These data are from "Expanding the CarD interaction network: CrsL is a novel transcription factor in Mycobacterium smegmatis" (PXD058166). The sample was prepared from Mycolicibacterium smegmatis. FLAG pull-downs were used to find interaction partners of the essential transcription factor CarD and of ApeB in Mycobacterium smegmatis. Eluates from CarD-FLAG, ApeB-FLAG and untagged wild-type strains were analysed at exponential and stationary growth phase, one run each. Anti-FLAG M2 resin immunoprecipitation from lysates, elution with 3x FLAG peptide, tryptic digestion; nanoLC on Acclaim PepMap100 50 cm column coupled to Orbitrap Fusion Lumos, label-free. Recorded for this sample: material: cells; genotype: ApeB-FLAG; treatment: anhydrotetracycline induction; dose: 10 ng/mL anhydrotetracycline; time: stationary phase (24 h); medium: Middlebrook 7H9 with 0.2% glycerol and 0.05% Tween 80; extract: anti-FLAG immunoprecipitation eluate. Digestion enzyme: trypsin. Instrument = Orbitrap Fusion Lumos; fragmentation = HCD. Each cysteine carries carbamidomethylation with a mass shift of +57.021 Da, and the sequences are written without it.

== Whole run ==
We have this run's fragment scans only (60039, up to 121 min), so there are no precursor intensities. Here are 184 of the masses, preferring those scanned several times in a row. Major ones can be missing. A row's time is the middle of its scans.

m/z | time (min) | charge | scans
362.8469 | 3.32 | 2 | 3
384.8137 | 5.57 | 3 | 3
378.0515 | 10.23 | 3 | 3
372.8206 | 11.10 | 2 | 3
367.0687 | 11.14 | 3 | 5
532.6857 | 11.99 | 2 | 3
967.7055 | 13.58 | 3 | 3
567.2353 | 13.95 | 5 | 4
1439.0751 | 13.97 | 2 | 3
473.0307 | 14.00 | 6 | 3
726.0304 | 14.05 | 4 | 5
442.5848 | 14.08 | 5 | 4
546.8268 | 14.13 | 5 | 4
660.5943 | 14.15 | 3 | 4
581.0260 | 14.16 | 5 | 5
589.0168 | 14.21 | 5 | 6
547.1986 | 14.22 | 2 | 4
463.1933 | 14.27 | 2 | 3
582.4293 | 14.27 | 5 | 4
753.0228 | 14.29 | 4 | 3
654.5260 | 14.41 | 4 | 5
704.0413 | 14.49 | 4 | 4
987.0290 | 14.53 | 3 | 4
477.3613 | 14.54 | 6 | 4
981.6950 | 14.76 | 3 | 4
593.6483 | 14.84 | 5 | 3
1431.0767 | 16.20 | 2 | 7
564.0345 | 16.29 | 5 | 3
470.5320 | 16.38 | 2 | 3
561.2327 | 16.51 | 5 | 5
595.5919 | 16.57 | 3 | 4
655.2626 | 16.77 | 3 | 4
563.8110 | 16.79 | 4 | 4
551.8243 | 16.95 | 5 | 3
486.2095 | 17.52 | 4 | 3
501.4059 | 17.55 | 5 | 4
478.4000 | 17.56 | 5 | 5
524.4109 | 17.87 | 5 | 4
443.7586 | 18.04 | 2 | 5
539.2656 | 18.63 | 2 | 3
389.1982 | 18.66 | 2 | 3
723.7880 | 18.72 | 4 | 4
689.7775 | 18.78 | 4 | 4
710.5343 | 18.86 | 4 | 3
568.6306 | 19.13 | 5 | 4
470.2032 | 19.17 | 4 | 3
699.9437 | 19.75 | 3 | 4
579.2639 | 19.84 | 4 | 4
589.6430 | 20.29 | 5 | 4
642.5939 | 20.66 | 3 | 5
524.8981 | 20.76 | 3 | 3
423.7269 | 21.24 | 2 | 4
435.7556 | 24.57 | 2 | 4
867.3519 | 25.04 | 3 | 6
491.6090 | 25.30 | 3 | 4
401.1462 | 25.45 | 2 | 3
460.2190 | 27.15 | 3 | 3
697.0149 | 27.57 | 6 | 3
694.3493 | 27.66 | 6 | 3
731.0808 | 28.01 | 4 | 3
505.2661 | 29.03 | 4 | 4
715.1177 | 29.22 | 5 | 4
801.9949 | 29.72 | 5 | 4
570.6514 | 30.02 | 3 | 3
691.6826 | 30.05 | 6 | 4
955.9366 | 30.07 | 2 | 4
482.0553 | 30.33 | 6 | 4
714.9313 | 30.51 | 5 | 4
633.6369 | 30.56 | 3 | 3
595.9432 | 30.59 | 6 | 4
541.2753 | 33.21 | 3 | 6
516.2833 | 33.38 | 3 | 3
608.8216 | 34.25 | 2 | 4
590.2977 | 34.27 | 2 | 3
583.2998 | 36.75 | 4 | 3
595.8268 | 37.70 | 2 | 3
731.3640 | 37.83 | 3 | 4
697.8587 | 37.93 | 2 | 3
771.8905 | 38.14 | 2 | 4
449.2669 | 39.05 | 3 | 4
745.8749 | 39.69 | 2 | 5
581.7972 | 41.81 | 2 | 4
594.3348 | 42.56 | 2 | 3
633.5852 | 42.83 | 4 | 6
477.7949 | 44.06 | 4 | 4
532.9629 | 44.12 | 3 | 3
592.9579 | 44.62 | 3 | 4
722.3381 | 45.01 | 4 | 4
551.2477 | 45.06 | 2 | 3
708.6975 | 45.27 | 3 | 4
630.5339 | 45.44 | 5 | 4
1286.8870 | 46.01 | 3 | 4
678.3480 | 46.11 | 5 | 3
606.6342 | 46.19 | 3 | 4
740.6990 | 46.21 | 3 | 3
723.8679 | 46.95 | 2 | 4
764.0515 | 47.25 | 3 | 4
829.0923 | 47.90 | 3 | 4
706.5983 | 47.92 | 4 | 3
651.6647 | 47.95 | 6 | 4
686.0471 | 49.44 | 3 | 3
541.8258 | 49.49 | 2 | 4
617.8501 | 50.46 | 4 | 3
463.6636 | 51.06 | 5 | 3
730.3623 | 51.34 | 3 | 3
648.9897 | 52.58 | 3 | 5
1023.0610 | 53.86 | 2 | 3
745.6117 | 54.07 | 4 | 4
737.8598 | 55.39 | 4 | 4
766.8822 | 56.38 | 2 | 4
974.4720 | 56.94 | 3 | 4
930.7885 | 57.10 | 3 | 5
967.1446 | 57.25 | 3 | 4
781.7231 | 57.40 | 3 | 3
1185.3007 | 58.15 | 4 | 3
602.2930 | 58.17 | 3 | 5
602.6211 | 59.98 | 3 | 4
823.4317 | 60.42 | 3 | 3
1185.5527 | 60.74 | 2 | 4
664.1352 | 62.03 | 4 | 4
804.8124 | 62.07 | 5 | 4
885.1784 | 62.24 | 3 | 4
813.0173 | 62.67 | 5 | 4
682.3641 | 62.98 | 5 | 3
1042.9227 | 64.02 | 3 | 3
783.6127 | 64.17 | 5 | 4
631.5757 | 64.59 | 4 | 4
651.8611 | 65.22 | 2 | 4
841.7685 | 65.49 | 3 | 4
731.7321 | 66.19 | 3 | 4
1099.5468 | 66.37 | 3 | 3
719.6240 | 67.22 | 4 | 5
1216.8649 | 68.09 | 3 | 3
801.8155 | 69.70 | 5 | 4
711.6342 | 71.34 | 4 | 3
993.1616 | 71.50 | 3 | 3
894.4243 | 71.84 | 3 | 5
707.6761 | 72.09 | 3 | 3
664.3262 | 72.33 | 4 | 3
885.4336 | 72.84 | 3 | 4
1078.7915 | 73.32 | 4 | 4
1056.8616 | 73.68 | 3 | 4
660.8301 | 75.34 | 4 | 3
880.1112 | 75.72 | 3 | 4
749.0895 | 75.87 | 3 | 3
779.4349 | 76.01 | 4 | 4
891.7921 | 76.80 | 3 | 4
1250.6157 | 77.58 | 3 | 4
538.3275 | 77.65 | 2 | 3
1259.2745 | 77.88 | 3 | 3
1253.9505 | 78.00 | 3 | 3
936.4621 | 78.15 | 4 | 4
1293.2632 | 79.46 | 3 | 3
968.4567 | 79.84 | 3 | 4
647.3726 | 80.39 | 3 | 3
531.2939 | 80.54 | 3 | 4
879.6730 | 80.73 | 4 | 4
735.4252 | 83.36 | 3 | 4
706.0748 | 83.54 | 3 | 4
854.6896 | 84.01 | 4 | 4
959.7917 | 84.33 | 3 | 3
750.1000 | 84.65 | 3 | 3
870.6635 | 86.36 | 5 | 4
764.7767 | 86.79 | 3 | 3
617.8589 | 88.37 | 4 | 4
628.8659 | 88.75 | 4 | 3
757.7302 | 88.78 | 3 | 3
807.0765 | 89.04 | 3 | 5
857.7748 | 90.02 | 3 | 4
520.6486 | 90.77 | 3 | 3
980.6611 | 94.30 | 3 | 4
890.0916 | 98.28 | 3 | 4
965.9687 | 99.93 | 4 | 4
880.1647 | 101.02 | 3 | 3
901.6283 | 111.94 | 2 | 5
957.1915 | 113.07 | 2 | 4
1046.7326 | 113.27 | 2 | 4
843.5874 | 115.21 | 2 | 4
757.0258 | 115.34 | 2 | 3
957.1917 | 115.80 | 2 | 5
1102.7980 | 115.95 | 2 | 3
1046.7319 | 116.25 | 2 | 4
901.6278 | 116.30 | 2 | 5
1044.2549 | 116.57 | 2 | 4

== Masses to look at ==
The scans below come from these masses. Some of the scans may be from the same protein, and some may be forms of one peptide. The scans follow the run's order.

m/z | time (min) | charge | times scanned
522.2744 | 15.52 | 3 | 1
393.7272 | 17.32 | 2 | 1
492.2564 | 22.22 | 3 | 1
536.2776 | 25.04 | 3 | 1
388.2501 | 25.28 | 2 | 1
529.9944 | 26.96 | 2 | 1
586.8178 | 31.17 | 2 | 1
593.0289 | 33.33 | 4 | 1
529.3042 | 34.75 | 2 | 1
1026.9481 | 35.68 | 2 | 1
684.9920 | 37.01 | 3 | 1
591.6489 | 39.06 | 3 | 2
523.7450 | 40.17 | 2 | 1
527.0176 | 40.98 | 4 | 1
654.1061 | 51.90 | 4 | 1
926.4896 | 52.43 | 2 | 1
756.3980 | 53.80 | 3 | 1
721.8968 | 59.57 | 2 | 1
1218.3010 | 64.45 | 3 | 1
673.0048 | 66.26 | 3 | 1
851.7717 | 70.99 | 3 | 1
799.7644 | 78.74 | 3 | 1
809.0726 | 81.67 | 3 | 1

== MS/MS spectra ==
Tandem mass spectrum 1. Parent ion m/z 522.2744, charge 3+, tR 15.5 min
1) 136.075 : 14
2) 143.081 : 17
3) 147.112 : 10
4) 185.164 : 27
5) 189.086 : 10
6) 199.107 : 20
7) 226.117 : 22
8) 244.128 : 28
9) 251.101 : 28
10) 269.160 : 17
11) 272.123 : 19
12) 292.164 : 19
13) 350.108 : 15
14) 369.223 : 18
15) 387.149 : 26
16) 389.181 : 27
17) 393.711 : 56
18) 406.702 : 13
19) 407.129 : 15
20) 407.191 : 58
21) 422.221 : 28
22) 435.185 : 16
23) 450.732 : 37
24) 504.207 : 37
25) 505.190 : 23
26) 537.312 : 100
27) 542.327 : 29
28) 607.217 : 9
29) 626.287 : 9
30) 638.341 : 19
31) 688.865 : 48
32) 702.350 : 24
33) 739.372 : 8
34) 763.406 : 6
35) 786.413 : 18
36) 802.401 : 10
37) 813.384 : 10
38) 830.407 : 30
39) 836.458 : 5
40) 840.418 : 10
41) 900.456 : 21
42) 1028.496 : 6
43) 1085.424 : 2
Fragment assignments: 369.223 -> y3; 537.312 -> y5; 269.160 -> y5^2; 763.406 -> y7; 638.341 -> y11^2; 688.865 -> y12^2; 189.086 -> b2; 802.401 -> b7; 1028.496 -> b9; 272.123 -> b3-H2O
Top candidate: STTLDRQPEPAPPR
Confidence: 0.90

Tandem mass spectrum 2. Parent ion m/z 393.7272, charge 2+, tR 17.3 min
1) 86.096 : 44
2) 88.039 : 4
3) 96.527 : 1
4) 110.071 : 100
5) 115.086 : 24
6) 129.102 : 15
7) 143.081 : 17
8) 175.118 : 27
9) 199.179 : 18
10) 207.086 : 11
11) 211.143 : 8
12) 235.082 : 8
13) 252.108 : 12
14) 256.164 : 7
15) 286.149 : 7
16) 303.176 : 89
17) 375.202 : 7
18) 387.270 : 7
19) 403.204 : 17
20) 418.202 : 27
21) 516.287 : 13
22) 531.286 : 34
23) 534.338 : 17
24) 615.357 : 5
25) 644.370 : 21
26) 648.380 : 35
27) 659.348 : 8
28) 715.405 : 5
Fragment assignments: 175.118 -> y1; 303.176 -> y2; 418.202 -> y3; 531.286 -> y4; 644.370 -> y5; 715.405 -> y6; 143.081 -> b2; 256.164 -> b3; 286.149 -> y2-NH3; 115.086 -> a2; 86.096 -> Imm-L/I; 88.039 -> Imm-D
Top candidate: AALIDQR
Confidence: 0.99

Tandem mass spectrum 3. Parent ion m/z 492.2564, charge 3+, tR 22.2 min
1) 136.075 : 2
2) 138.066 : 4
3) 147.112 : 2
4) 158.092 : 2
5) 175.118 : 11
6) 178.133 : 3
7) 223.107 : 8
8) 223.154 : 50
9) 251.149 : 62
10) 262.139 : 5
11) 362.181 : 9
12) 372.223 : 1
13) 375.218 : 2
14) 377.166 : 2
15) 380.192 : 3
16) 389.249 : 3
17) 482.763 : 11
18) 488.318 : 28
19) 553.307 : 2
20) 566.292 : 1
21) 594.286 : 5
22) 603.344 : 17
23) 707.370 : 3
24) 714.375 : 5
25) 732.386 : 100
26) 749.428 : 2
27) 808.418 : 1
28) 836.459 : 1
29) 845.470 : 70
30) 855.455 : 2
Fragment assignments: 147.112 -> y1; 553.307 -> y5; 749.428 -> y7; 375.218 -> y7^2; 836.459 -> y8; 223.107 -> a2; 136.075 -> Imm-Y
Top candidate: SYSLTSSPVTAHPK
Confidence: 0.90
Likely interfering peptide: HLEDVLTR, charge 2, m/z 491.77; its peaks: 175.118 -> y1; 251.149 -> b2; 380.192 -> b3; 389.249 -> y3; 488.318 -> y4; 594.286 -> b5; 603.344 -> y5; 707.370 -> b6; 732.386 -> y6; 808.418 -> b7; 845.470 -> y7

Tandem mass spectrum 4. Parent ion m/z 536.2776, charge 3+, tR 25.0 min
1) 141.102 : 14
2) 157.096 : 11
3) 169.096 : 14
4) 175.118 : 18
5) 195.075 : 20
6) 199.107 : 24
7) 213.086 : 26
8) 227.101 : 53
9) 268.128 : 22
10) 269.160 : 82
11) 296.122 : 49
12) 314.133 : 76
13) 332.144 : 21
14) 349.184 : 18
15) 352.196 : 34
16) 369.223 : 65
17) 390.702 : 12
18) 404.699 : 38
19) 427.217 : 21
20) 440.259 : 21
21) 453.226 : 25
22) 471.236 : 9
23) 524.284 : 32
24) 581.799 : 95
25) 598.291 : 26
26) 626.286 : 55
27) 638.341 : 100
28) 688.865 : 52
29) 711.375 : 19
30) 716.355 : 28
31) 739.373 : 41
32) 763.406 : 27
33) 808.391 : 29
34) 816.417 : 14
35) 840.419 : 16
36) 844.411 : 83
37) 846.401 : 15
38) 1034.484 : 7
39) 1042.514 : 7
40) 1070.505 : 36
Relative to scan 1, the neutral mass is about 42.01 Da heavier. Recurring here: that scan's y3, y5^2, y7, y11^2 and y12^2. Moved by the same mass: that scan's b7 to 844.411, b9 to 1070.505.
Fragment assignments: 175.118 -> y1; 369.223 -> y3; 440.259 -> y4; 269.160 -> y5^2; 763.406 -> y7; 524.284 -> y9^2; 581.799 -> y10^2; 638.341 -> y11^2; 688.865 -> y12^2; 332.144 -> b3; 716.355 -> b6; 844.411 -> b7; 471.236 -> b8^2; 1070.505 -> b9; 352.196 -> y3-NH3; 213.086 -> b2-H2O; 314.133 -> b3-H2O; 427.217 -> b4-H2O; 816.417 -> a7; 1042.514 -> a9; 141.102 -> internal-PA-CO; 169.096 -> internal-PA; 199.107 -> internal-PE-CO; 227.101 -> internal-PE
Top candidate: [Acetyl]-STTLDRQPEPAPPR
Confidence: 0.99

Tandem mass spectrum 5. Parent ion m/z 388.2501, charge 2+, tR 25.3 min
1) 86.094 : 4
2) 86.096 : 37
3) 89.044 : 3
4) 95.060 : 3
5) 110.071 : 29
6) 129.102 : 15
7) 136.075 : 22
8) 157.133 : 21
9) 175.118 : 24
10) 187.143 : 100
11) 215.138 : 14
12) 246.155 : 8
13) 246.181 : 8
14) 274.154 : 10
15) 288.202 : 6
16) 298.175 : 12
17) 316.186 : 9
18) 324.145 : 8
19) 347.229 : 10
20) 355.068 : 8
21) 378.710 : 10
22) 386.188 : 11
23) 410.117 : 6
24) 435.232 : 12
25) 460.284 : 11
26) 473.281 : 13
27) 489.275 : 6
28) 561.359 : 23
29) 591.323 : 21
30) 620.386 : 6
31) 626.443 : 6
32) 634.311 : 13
Fragment assignments: 246.181 -> y2; 347.229 -> y3; 561.359 -> y5; 215.138 -> b2; 316.186 -> b3; 129.102 -> y1-H2O; 298.175 -> b3-H2O; 187.143 -> a2; 86.096 -> Imm-L/I
Top candidate: TITITVK
Confidence: 0.85

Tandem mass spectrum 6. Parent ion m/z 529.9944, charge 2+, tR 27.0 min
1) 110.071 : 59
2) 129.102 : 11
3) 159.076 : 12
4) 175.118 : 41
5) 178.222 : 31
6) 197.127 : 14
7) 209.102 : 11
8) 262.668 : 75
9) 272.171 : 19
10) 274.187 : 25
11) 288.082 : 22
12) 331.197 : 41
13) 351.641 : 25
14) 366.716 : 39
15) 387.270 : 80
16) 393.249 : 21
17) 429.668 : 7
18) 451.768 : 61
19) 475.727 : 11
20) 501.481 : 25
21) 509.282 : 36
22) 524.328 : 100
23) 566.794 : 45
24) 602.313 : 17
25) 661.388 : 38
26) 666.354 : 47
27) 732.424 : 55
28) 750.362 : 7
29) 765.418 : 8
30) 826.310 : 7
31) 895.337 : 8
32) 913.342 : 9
Fragment assignments: no ion series assigned
Top candidate: no peptide assigned

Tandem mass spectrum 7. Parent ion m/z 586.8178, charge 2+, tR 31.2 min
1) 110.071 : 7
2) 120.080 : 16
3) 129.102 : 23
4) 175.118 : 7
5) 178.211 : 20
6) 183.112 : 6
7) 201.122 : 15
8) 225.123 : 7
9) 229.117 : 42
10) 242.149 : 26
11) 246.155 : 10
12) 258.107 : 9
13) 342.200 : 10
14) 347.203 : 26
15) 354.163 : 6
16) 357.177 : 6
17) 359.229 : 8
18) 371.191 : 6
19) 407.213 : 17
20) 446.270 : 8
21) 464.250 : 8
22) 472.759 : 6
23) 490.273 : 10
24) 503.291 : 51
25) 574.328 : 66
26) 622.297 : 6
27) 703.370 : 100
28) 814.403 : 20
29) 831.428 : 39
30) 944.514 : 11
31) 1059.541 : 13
Fragment assignments: 175.118 -> y1; 246.155 -> y2; 347.203 -> y3; 446.270 -> y4; 503.291 -> y5; 574.328 -> y6; 703.370 -> y7; 831.428 -> y8; 944.514 -> y9; 472.759 -> y9^2; 1059.541 -> y10; 229.117 -> b2; 342.200 -> b3; 814.403 -> y8-NH3; 407.213 -> y8-H2O^2; 464.250 -> y9-NH3^2; 201.122 -> a2; 242.149 -> internal-LQ; 258.107 -> internal-QE; 357.177 -> internal-DLQ; 371.191 -> internal-LQE
Top candidate: LDLQEAGVTAR
Confidence: 0.99

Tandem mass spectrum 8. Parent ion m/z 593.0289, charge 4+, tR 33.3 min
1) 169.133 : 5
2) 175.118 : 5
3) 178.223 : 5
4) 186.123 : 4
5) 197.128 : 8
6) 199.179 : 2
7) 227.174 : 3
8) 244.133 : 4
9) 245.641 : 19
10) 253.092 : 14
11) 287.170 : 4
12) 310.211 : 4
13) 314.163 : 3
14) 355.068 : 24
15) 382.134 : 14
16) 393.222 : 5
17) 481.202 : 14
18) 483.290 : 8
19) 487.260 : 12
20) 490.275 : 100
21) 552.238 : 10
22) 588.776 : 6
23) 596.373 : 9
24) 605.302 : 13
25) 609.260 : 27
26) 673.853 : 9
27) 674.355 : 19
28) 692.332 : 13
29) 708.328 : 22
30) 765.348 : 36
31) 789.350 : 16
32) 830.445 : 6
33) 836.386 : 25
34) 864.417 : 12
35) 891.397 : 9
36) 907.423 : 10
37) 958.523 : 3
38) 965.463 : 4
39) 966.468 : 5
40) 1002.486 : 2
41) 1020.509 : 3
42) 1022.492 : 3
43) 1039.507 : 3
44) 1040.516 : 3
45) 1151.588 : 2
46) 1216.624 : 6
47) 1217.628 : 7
Fragment assignments: 175.118 -> y1; 487.260 -> y4; 244.133 -> y4^2; 789.350 -> b12^2; 891.397 -> b14^2; 314.163 -> y6-H2O^2
Top candidate: CRVQFEERVEDEFGTPQSR
Confidence: 0.60
Likely interfering peptide: DHEVAGVGVTGKPVIAGSSDPAFR, charge 4, m/z 592.31; its peaks: 253.092 -> b2; 382.134 -> b3; 393.222 -> y3; 481.202 -> b4; 490.275 -> y4; 552.238 -> b5; 605.302 -> y5; 609.260 -> b6; 692.332 -> y6; 708.328 -> b7; 765.348 -> b8; 836.386 -> y8; 864.417 -> b9; 907.423 -> y9; 965.463 -> b10; 1020.509 -> y10; 1022.492 -> b11; 1216.624 -> y12

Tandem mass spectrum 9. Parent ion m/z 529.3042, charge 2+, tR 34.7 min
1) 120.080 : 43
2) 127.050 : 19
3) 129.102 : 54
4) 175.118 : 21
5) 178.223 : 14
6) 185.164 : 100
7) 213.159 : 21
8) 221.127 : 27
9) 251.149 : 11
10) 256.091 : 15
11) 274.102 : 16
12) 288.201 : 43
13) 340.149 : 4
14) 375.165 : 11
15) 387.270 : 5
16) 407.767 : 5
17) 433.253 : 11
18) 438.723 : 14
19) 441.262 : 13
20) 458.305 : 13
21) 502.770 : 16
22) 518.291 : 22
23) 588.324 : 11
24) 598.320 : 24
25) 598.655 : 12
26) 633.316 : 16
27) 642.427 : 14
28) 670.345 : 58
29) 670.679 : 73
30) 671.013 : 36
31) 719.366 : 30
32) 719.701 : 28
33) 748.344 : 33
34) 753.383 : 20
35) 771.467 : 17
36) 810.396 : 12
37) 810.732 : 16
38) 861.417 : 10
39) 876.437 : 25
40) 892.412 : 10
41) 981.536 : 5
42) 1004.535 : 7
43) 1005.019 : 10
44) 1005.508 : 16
Fragment assignments: 175.118 -> y1; 387.270 -> y3; 458.305 -> y4; 642.427 -> y6; 771.467 -> y7; 441.262 -> y8-H2O^2
Top candidate: TGQELAALVR
Confidence: 0.90

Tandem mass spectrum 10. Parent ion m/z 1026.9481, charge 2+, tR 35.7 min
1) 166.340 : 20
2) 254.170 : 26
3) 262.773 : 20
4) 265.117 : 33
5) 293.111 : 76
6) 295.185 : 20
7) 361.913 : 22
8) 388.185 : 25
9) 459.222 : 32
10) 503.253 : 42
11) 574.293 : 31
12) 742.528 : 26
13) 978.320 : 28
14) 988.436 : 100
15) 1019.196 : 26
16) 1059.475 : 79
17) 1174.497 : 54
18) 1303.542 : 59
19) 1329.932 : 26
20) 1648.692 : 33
Fragment assignments: 503.253 -> y4; 574.293 -> y5; 988.436 -> y9; 1059.475 -> y10; 1174.497 -> y11; 1303.542 -> y12; 293.111 -> b2; 388.185 -> b3-H2O; 459.222 -> b4-H2O; 265.117 -> a2
Top candidate: EYIACLEDAGNDQAAQER
Confidence: 0.90

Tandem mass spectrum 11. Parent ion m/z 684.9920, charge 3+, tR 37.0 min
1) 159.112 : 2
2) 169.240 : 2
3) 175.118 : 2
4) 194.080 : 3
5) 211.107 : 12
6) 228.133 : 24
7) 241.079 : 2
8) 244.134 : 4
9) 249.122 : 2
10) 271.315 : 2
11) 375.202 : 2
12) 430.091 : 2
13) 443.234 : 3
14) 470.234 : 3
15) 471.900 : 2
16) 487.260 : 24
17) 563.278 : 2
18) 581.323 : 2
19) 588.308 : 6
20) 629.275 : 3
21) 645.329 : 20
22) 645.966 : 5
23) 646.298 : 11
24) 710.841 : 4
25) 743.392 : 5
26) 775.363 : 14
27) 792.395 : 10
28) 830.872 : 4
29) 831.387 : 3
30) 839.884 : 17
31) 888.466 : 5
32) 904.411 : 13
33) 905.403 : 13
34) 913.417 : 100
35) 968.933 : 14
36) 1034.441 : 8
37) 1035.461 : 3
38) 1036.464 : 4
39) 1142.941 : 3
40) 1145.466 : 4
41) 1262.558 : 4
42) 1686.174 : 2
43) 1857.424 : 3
Fragment assignments: 175.118 -> y1; 487.260 -> y4; 244.134 -> y4^2; 588.308 -> y5; 645.329 -> y6; 792.395 -> y7; 1036.464 -> y9; 710.841 -> y12^2; 775.363 -> y13^2; 839.884 -> y14^2; 913.417 -> y15^2; 228.133 -> b2; 375.202 -> b3; 470.234 -> y4-NH3; 904.411 -> y8-NH3; 830.872 -> y14-H2O^2; 968.933 -> y16-NH3^2; 211.107 -> b2-NH3
Top candidate: VQFEERVEDEFGTPQSR
Confidence: 0.99

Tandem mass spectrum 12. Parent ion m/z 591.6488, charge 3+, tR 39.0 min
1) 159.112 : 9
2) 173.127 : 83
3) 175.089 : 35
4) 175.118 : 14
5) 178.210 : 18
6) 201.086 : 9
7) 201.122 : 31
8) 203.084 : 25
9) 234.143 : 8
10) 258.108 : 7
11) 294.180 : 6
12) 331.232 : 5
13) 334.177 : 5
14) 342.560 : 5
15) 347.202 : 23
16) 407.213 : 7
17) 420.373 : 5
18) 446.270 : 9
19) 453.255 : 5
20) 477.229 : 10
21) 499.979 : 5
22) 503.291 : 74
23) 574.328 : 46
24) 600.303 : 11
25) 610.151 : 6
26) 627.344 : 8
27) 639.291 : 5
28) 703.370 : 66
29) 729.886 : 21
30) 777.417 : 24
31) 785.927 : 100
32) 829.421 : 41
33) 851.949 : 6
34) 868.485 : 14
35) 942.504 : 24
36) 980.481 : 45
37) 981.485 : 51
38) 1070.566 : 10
Against scan 7, the neutral mass is about 600.30 Da heavier. Recurring here: that scan's y1, y3, y4, y5, y6 and y7. Moved by the same mass: that scan's b2 to 829.421 (b7 here), b3 to 942.504 (b8 here).
Fragment assignments: 175.118 -> y1; 347.202 -> y3; 446.270 -> y4; 503.291 -> y5; 574.328 -> y6; 703.370 -> y7; 785.927 -> y14^2; 203.084 -> b2; 829.421 -> b7; 942.504 -> b8; 1070.566 -> b9; 600.303 -> b10^2; 407.213 -> y8-H2O^2; 777.417 -> y14-NH3^2; 175.089 -> a2; 173.127 -> internal-VT-CO; 201.086 -> internal-EA; 201.122 -> internal-VT; 258.108 -> internal-QE
Top candidate: AMLERLDLQEAGVTAR
Confidence: 0.99

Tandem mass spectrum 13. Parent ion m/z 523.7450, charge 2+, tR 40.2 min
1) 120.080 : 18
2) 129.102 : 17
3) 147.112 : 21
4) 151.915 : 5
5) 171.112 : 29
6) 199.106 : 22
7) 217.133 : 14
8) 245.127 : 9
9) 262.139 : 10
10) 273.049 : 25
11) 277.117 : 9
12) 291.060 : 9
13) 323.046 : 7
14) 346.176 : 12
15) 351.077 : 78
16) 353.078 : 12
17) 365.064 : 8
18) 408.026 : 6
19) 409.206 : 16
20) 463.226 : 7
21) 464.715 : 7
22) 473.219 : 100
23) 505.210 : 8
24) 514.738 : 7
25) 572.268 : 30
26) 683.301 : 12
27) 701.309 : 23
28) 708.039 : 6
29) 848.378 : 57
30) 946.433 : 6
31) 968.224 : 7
Fragment assignments: 147.112 -> y1; 262.139 -> y2; 409.206 -> y3; 572.268 -> y4; 701.309 -> y5; 848.378 -> y6; 473.219 -> y7^2; 199.106 -> b2; 346.176 -> b3; 129.102 -> y1-H2O; 683.301 -> y5-H2O; 171.112 -> a2; 514.738 -> precursor-H2O^2; 217.133 -> internal-PF-CO; 245.127 -> internal-PF; 277.117 -> internal-FE; 120.080 -> Imm-F
Top candidate: TPFEYFDK
Confidence: 0.99

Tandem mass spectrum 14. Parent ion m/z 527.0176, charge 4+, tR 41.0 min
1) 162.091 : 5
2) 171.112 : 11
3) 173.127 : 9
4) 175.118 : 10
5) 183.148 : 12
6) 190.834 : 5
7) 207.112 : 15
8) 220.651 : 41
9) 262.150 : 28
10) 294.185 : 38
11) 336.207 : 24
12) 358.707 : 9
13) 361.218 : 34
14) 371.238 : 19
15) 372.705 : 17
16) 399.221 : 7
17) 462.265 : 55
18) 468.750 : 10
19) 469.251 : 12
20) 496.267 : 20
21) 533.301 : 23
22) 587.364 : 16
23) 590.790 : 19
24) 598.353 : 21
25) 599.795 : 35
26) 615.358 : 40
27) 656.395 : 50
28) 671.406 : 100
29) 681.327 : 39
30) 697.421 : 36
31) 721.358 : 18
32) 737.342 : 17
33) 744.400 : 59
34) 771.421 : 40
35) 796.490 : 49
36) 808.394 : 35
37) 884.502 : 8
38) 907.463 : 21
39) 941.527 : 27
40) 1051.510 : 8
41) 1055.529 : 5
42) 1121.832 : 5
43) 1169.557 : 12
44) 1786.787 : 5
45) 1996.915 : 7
Fragment assignments: 175.118 -> y1; 262.150 -> y2; 361.218 -> y3; 462.265 -> y4; 533.301 -> y5; 808.394 -> y8; 468.750 -> y9^2; 1051.510 -> y10; 599.795 -> y11^2; 681.327 -> y12^2; 371.238 -> b3; 615.358 -> b5; 744.400 -> b6; 372.705 -> b6^2; 907.463 -> b7; 1169.557 -> b9; 721.358 -> b12^2; 590.790 -> y11-H2O^2; 587.364 -> a5
Top candidate: IRTPFEYFDKGSMATVSR
Confidence: 0.99

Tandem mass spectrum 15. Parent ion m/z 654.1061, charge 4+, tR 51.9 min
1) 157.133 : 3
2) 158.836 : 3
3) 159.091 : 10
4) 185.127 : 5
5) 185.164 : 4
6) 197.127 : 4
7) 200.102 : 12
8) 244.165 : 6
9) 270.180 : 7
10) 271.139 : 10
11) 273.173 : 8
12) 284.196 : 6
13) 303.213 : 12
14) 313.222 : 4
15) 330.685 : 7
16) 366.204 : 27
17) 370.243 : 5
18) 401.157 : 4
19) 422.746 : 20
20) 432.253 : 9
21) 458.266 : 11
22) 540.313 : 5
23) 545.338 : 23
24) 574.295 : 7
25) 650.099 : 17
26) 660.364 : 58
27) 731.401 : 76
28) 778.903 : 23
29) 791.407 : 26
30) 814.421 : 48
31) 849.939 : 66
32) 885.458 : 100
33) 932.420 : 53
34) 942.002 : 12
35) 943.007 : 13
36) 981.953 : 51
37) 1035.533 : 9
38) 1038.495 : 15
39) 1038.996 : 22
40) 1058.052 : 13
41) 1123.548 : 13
Fragment assignments: 432.253 -> y4; 660.364 -> y6; 330.685 -> y6^2; 731.401 -> y7; 366.204 -> y7^2; 422.746 -> y8^2
Top candidate: HGPRQPRPVHLDHELLALDVEGK
Confidence: 0.60

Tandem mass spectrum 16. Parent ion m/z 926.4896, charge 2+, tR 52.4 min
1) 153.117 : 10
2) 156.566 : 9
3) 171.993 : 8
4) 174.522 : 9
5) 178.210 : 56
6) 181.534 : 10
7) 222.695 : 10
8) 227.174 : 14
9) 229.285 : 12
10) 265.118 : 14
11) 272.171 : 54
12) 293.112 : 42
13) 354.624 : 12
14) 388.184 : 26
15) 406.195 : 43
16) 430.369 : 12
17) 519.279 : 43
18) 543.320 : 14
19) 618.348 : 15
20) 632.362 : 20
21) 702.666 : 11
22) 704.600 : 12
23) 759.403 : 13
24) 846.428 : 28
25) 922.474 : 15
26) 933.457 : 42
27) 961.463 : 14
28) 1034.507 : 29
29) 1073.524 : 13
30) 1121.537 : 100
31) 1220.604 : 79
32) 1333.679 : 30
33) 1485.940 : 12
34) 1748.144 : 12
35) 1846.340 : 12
Fragment assignments: 272.171 -> y2; 543.320 -> y5; 759.403 -> y7; 846.428 -> y8; 933.457 -> y9; 1034.507 -> y10; 1121.537 -> y11; 1220.604 -> y12; 1333.679 -> y13; 293.112 -> b2; 406.195 -> b3; 519.279 -> b4; 632.362 -> b5; 388.184 -> b3-H2O; 265.118 -> a2; 227.174 -> internal-LL
Top candidate: EYLLIVSTSSSESALPR
Confidence: 0.99

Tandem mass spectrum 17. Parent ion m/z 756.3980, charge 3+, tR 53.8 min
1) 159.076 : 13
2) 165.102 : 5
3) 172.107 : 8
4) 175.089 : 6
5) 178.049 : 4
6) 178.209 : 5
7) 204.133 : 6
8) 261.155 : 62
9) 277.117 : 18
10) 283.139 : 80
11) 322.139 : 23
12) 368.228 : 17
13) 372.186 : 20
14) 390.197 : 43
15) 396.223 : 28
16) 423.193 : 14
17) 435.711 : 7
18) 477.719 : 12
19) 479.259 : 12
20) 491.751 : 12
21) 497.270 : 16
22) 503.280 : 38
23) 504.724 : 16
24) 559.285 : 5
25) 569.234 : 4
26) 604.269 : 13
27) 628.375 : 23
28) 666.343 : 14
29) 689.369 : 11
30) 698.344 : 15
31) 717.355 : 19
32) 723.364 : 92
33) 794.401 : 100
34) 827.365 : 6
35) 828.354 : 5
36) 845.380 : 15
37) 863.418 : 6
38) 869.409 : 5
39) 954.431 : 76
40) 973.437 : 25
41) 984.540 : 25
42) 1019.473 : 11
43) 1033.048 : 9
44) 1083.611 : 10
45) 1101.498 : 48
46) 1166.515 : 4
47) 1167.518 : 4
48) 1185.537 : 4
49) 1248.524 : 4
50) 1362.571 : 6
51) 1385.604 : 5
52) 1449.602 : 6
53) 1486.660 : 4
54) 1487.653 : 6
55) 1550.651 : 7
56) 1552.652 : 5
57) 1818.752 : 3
Fragment assignments: 628.375 -> y6; 984.540 -> y10; 1083.611 -> y11; 1033.048 -> y20^2; 175.089 -> a2
Top candidate: AMPEGFLSTHLVGGLEPGTVVR
Confidence: 0.60
Likely interfering peptide: SAYPGQITSNM[Oxidation]FCAGYLEGGK, charge 3, m/z 756.34; its peaks: 159.076 -> b2; 204.133 -> y2; 261.155 -> y3; 322.139 -> b3; 390.197 -> y4; 503.280 -> y5; 604.269 -> b6; 666.343 -> y6; 717.355 -> b7; 723.364 -> y7; 794.401 -> y8; 954.431 -> y9; 1019.473 -> b10; 1101.498 -> y10; 1166.515 -> b11; 1550.651 -> y14

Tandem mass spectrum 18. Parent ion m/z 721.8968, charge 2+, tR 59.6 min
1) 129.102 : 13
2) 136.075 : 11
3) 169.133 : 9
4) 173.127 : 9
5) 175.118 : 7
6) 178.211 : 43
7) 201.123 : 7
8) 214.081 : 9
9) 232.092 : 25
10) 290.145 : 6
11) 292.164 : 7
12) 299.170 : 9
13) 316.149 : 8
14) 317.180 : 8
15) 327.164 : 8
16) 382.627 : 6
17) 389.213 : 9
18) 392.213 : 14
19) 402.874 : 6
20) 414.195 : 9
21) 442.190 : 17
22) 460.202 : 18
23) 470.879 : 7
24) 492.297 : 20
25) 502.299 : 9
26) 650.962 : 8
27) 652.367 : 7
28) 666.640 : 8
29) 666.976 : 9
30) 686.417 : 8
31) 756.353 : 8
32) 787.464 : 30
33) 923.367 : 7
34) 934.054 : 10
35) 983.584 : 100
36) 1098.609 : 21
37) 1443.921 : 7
Fragment assignments: 175.118 -> y1; 290.145 -> y2; 389.213 -> y3; 502.299 -> y4; 686.417 -> y6; 787.464 -> y7; 983.584 -> y9; 492.297 -> y9^2; 1098.609 -> y10; 232.092 -> b3; 460.202 -> b5; 214.081 -> b3-H2O; 327.164 -> b4-H2O; 442.190 -> b5-H2O; 173.127 -> internal-SL-CO; 201.123 -> internal-SL; 316.149 -> internal-SLD
Top candidate: SGSLDPVTALLVDR
Confidence: 0.99

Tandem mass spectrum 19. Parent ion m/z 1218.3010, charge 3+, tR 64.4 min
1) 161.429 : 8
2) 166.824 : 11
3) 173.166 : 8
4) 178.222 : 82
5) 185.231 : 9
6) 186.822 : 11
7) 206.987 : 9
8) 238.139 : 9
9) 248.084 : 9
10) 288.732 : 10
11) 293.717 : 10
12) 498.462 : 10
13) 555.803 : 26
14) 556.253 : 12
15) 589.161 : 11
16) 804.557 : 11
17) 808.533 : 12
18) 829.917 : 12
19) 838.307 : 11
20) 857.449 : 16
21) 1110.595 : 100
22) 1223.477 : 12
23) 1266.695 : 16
Fragment assignments: 857.449 -> y9; 1110.595 -> y12; 555.803 -> y12^2; 1266.695 -> y14
Top candidate: VQPDLTLPGHPNVFVVGDMAAVEGVPGVAQGAIQGGR
Confidence: 0.60

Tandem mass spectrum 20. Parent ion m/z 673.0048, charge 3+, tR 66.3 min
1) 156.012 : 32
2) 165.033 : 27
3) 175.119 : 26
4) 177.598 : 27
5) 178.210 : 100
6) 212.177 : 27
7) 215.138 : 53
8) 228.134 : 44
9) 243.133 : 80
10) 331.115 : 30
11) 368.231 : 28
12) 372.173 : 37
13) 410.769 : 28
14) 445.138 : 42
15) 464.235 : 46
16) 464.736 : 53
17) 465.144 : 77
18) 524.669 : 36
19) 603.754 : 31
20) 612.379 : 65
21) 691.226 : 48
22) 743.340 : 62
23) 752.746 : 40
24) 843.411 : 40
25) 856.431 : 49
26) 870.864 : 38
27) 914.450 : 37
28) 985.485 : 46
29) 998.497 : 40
Fragment assignments: 243.133 -> b2; 372.173 -> b3; 743.340 -> b6; 856.431 -> b7; 998.497 -> b9; 215.138 -> a2
Top candidate: IEELEEIAAAVQDTEKAAS
Confidence: 0.90

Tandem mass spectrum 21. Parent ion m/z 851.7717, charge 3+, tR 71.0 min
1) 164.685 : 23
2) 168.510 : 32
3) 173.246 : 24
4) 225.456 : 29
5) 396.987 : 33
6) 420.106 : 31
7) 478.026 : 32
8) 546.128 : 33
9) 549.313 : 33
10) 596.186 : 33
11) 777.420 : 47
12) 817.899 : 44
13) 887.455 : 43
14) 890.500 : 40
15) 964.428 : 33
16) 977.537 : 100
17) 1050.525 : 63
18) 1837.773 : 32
Fragment assignments: 549.313 -> y4; 777.420 -> y6; 890.500 -> y7; 977.537 -> y8; 887.455 -> b8; 1050.525 -> b9
Top candidate: KSEGQPFLYPDNSLSLVENFLR
Confidence: 0.90

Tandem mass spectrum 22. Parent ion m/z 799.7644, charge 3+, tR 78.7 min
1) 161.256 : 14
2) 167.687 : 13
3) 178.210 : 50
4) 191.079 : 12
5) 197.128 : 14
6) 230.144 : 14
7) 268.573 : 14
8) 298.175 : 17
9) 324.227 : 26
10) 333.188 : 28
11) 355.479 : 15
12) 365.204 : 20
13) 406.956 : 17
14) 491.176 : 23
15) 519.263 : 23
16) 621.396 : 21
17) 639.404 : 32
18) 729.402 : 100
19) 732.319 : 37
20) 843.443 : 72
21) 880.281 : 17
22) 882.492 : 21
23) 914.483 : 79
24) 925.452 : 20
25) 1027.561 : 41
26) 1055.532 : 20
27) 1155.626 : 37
Fragment assignments: 333.188 -> y3; 519.263 -> y4; 729.402 -> y6; 365.204 -> y6^2; 843.443 -> y7; 914.483 -> y8; 1027.561 -> y9; 1155.626 -> y10; 639.404 -> b6; 197.128 -> b2-H2O; 298.175 -> b3-H2O; 621.396 -> b6-H2O; 324.227 -> internal-PLL; 491.176 -> internal-PDDY; 732.319 -> internal-PDDYLQ
Top candidate: ITTPLLPDDYLQLANPLWSAR
Confidence: 0.90

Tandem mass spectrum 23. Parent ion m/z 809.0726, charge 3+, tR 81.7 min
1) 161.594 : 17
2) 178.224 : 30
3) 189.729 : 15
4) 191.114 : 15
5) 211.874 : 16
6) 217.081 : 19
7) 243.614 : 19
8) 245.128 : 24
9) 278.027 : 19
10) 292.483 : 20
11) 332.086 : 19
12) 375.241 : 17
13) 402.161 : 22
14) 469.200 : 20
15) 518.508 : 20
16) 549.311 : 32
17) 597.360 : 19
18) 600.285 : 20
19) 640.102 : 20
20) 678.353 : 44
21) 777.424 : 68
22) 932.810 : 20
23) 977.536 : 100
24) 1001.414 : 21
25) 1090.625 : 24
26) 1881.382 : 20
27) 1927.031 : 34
Compared with scan 21, the neutral mass is about 128.10 Da lighter. Shared peaks include scan 21's y4, y6 and y8.
Fragment assignments: 549.311 -> y4; 678.353 -> y5; 777.424 -> y6; 977.536 -> y8; 1090.625 -> y9; 217.081 -> b2; 402.161 -> b4; 245.128 -> internal-PF
Top candidate: SEGQPFLYPDNSLSLVENFLR
Confidence: 0.90

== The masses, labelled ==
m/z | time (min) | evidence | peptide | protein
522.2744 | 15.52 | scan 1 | STTLDRQPEPAPPR | Aerobic C4-dicarboxylate transport protein (A0R310)
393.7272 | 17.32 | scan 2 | AALIDQR | Na+/H+ antiporter (A0R1A5)
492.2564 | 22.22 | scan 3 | SYSLTSSPVTAHPK | 2Fe-2S iron-sulfur cluster binding domain protein (A0QTL3)
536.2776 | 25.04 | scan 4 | [Acetyl]-STTLDRQPEPAPPR | Aerobic C4-dicarboxylate transport protein (A0R310)
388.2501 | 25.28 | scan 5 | TITITVK | 2Fe-2S iron-sulfur cluster binding domain protein (A0QTL3)
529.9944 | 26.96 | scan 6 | no label | -
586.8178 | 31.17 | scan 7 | LDLQEAGVTAR | Na+/H+ antiporter (A0R1A5)
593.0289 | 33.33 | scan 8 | CRVQFEERVEDEFGTPQSR (uncertain) | DUF4190 domain-containing protein (A0QXA5), if the peptide is right
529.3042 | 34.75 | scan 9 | TGQELAALVR | CBS domain protein (A0QYF2)
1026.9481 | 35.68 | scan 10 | EYIACLEDAGNDQAAQER | DUF4190 domain-containing protein (A0QXA5)
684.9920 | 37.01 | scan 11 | VQFEERVEDEFGTPQSR | DUF4190 domain-containing protein (A0QXA5)
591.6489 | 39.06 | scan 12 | AMLERLDLQEAGVTAR | Na+/H+ antiporter (A0R1A5)
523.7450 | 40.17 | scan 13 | TPFEYFDK | ndh
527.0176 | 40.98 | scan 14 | IRTPFEYFDKGSMATVSR | ndh
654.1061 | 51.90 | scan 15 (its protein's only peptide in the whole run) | HGPRQPRPVHLDHELLALDVEGK (uncertain) | Uncharacterized protein (I7FGL1), if the peptide is right (rests on one peptide)
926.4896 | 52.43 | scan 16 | EYLLIVSTSSSESALPR | Aerobic C4-dicarboxylate transport protein (A0R310)
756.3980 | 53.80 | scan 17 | AMPEGFLSTHLVGGLEPGTVVR (uncertain) | 2Fe-2S iron-sulfur cluster binding domain protein (A0QTL3), if the peptide is right
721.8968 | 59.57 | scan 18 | SGSLDPVTALLVDR | CBS domain protein (A0QYF2)
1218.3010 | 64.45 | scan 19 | VQPDLTLPGHPNVFVVGDMAAVEGVPGVAQGAIQGGR (uncertain) | ndh, if the peptide is right
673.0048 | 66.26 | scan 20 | IEELEEIAAAVQDTEKAAS | ndh
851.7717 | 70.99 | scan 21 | KSEGQPFLYPDNSLSLVENFLR | gltA
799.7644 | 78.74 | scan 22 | ITTPLLPDDYLQLANPLWSAR | 2Fe-2S iron-sulfur cluster binding domain protein (A0QTL3)
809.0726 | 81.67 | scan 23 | SEGQPFLYPDNSLSLVENFLR | gltA

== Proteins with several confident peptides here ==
- Scans 1, 4 and 16: 2 peptides of Aerobic C4-dicarboxylate transport protein (MSMEG_5302, A0R310). These scans cover residues 2-15 and 273-289 of its 457 residues.
- Scans 2, 7 and 12: 3 peptides of Na+/H+ antiporter (MSMEG_4682, A0R1A5). These scans cover residues 528-534 and 546-561 of its 566 residues.
- Scans 3, 5 and 22: 3 peptides of 2Fe-2S iron-sulfur cluster binding domain protein (MSMEG_1885, A0QTL3). These scans cover residues 39-59, 110-123 and 128-134 of its 383 residues. Scan 17 may belong here too.
- Scans 9 and 18: 2 peptides of CBS domain protein (MSMEG_3637, A0QYF2). These scans cover residues 192-201 and 206-219 of its 461 residues.
- Scans 10 and 11: 2 peptides of DUF4190 domain-containing protein (MSMEG_3229, A0QXA5). These scans cover residues 228-245 and 248-264 of its 264 residues. Scan 8 may belong here too.
- Scans 13, 14 and 20: 3 peptides of NADH:ubiquinone reductase (non-electrogenic) (ndh, A0QYD6). These scans cover residues 355-372 and 439-457 of its 457 residues. Scan 19 may belong here too.
- Scans 21 and 23: 2 peptides of Citrate synthase (gltA, A0R417). These scans cover residues 185-206 of its 434 residues.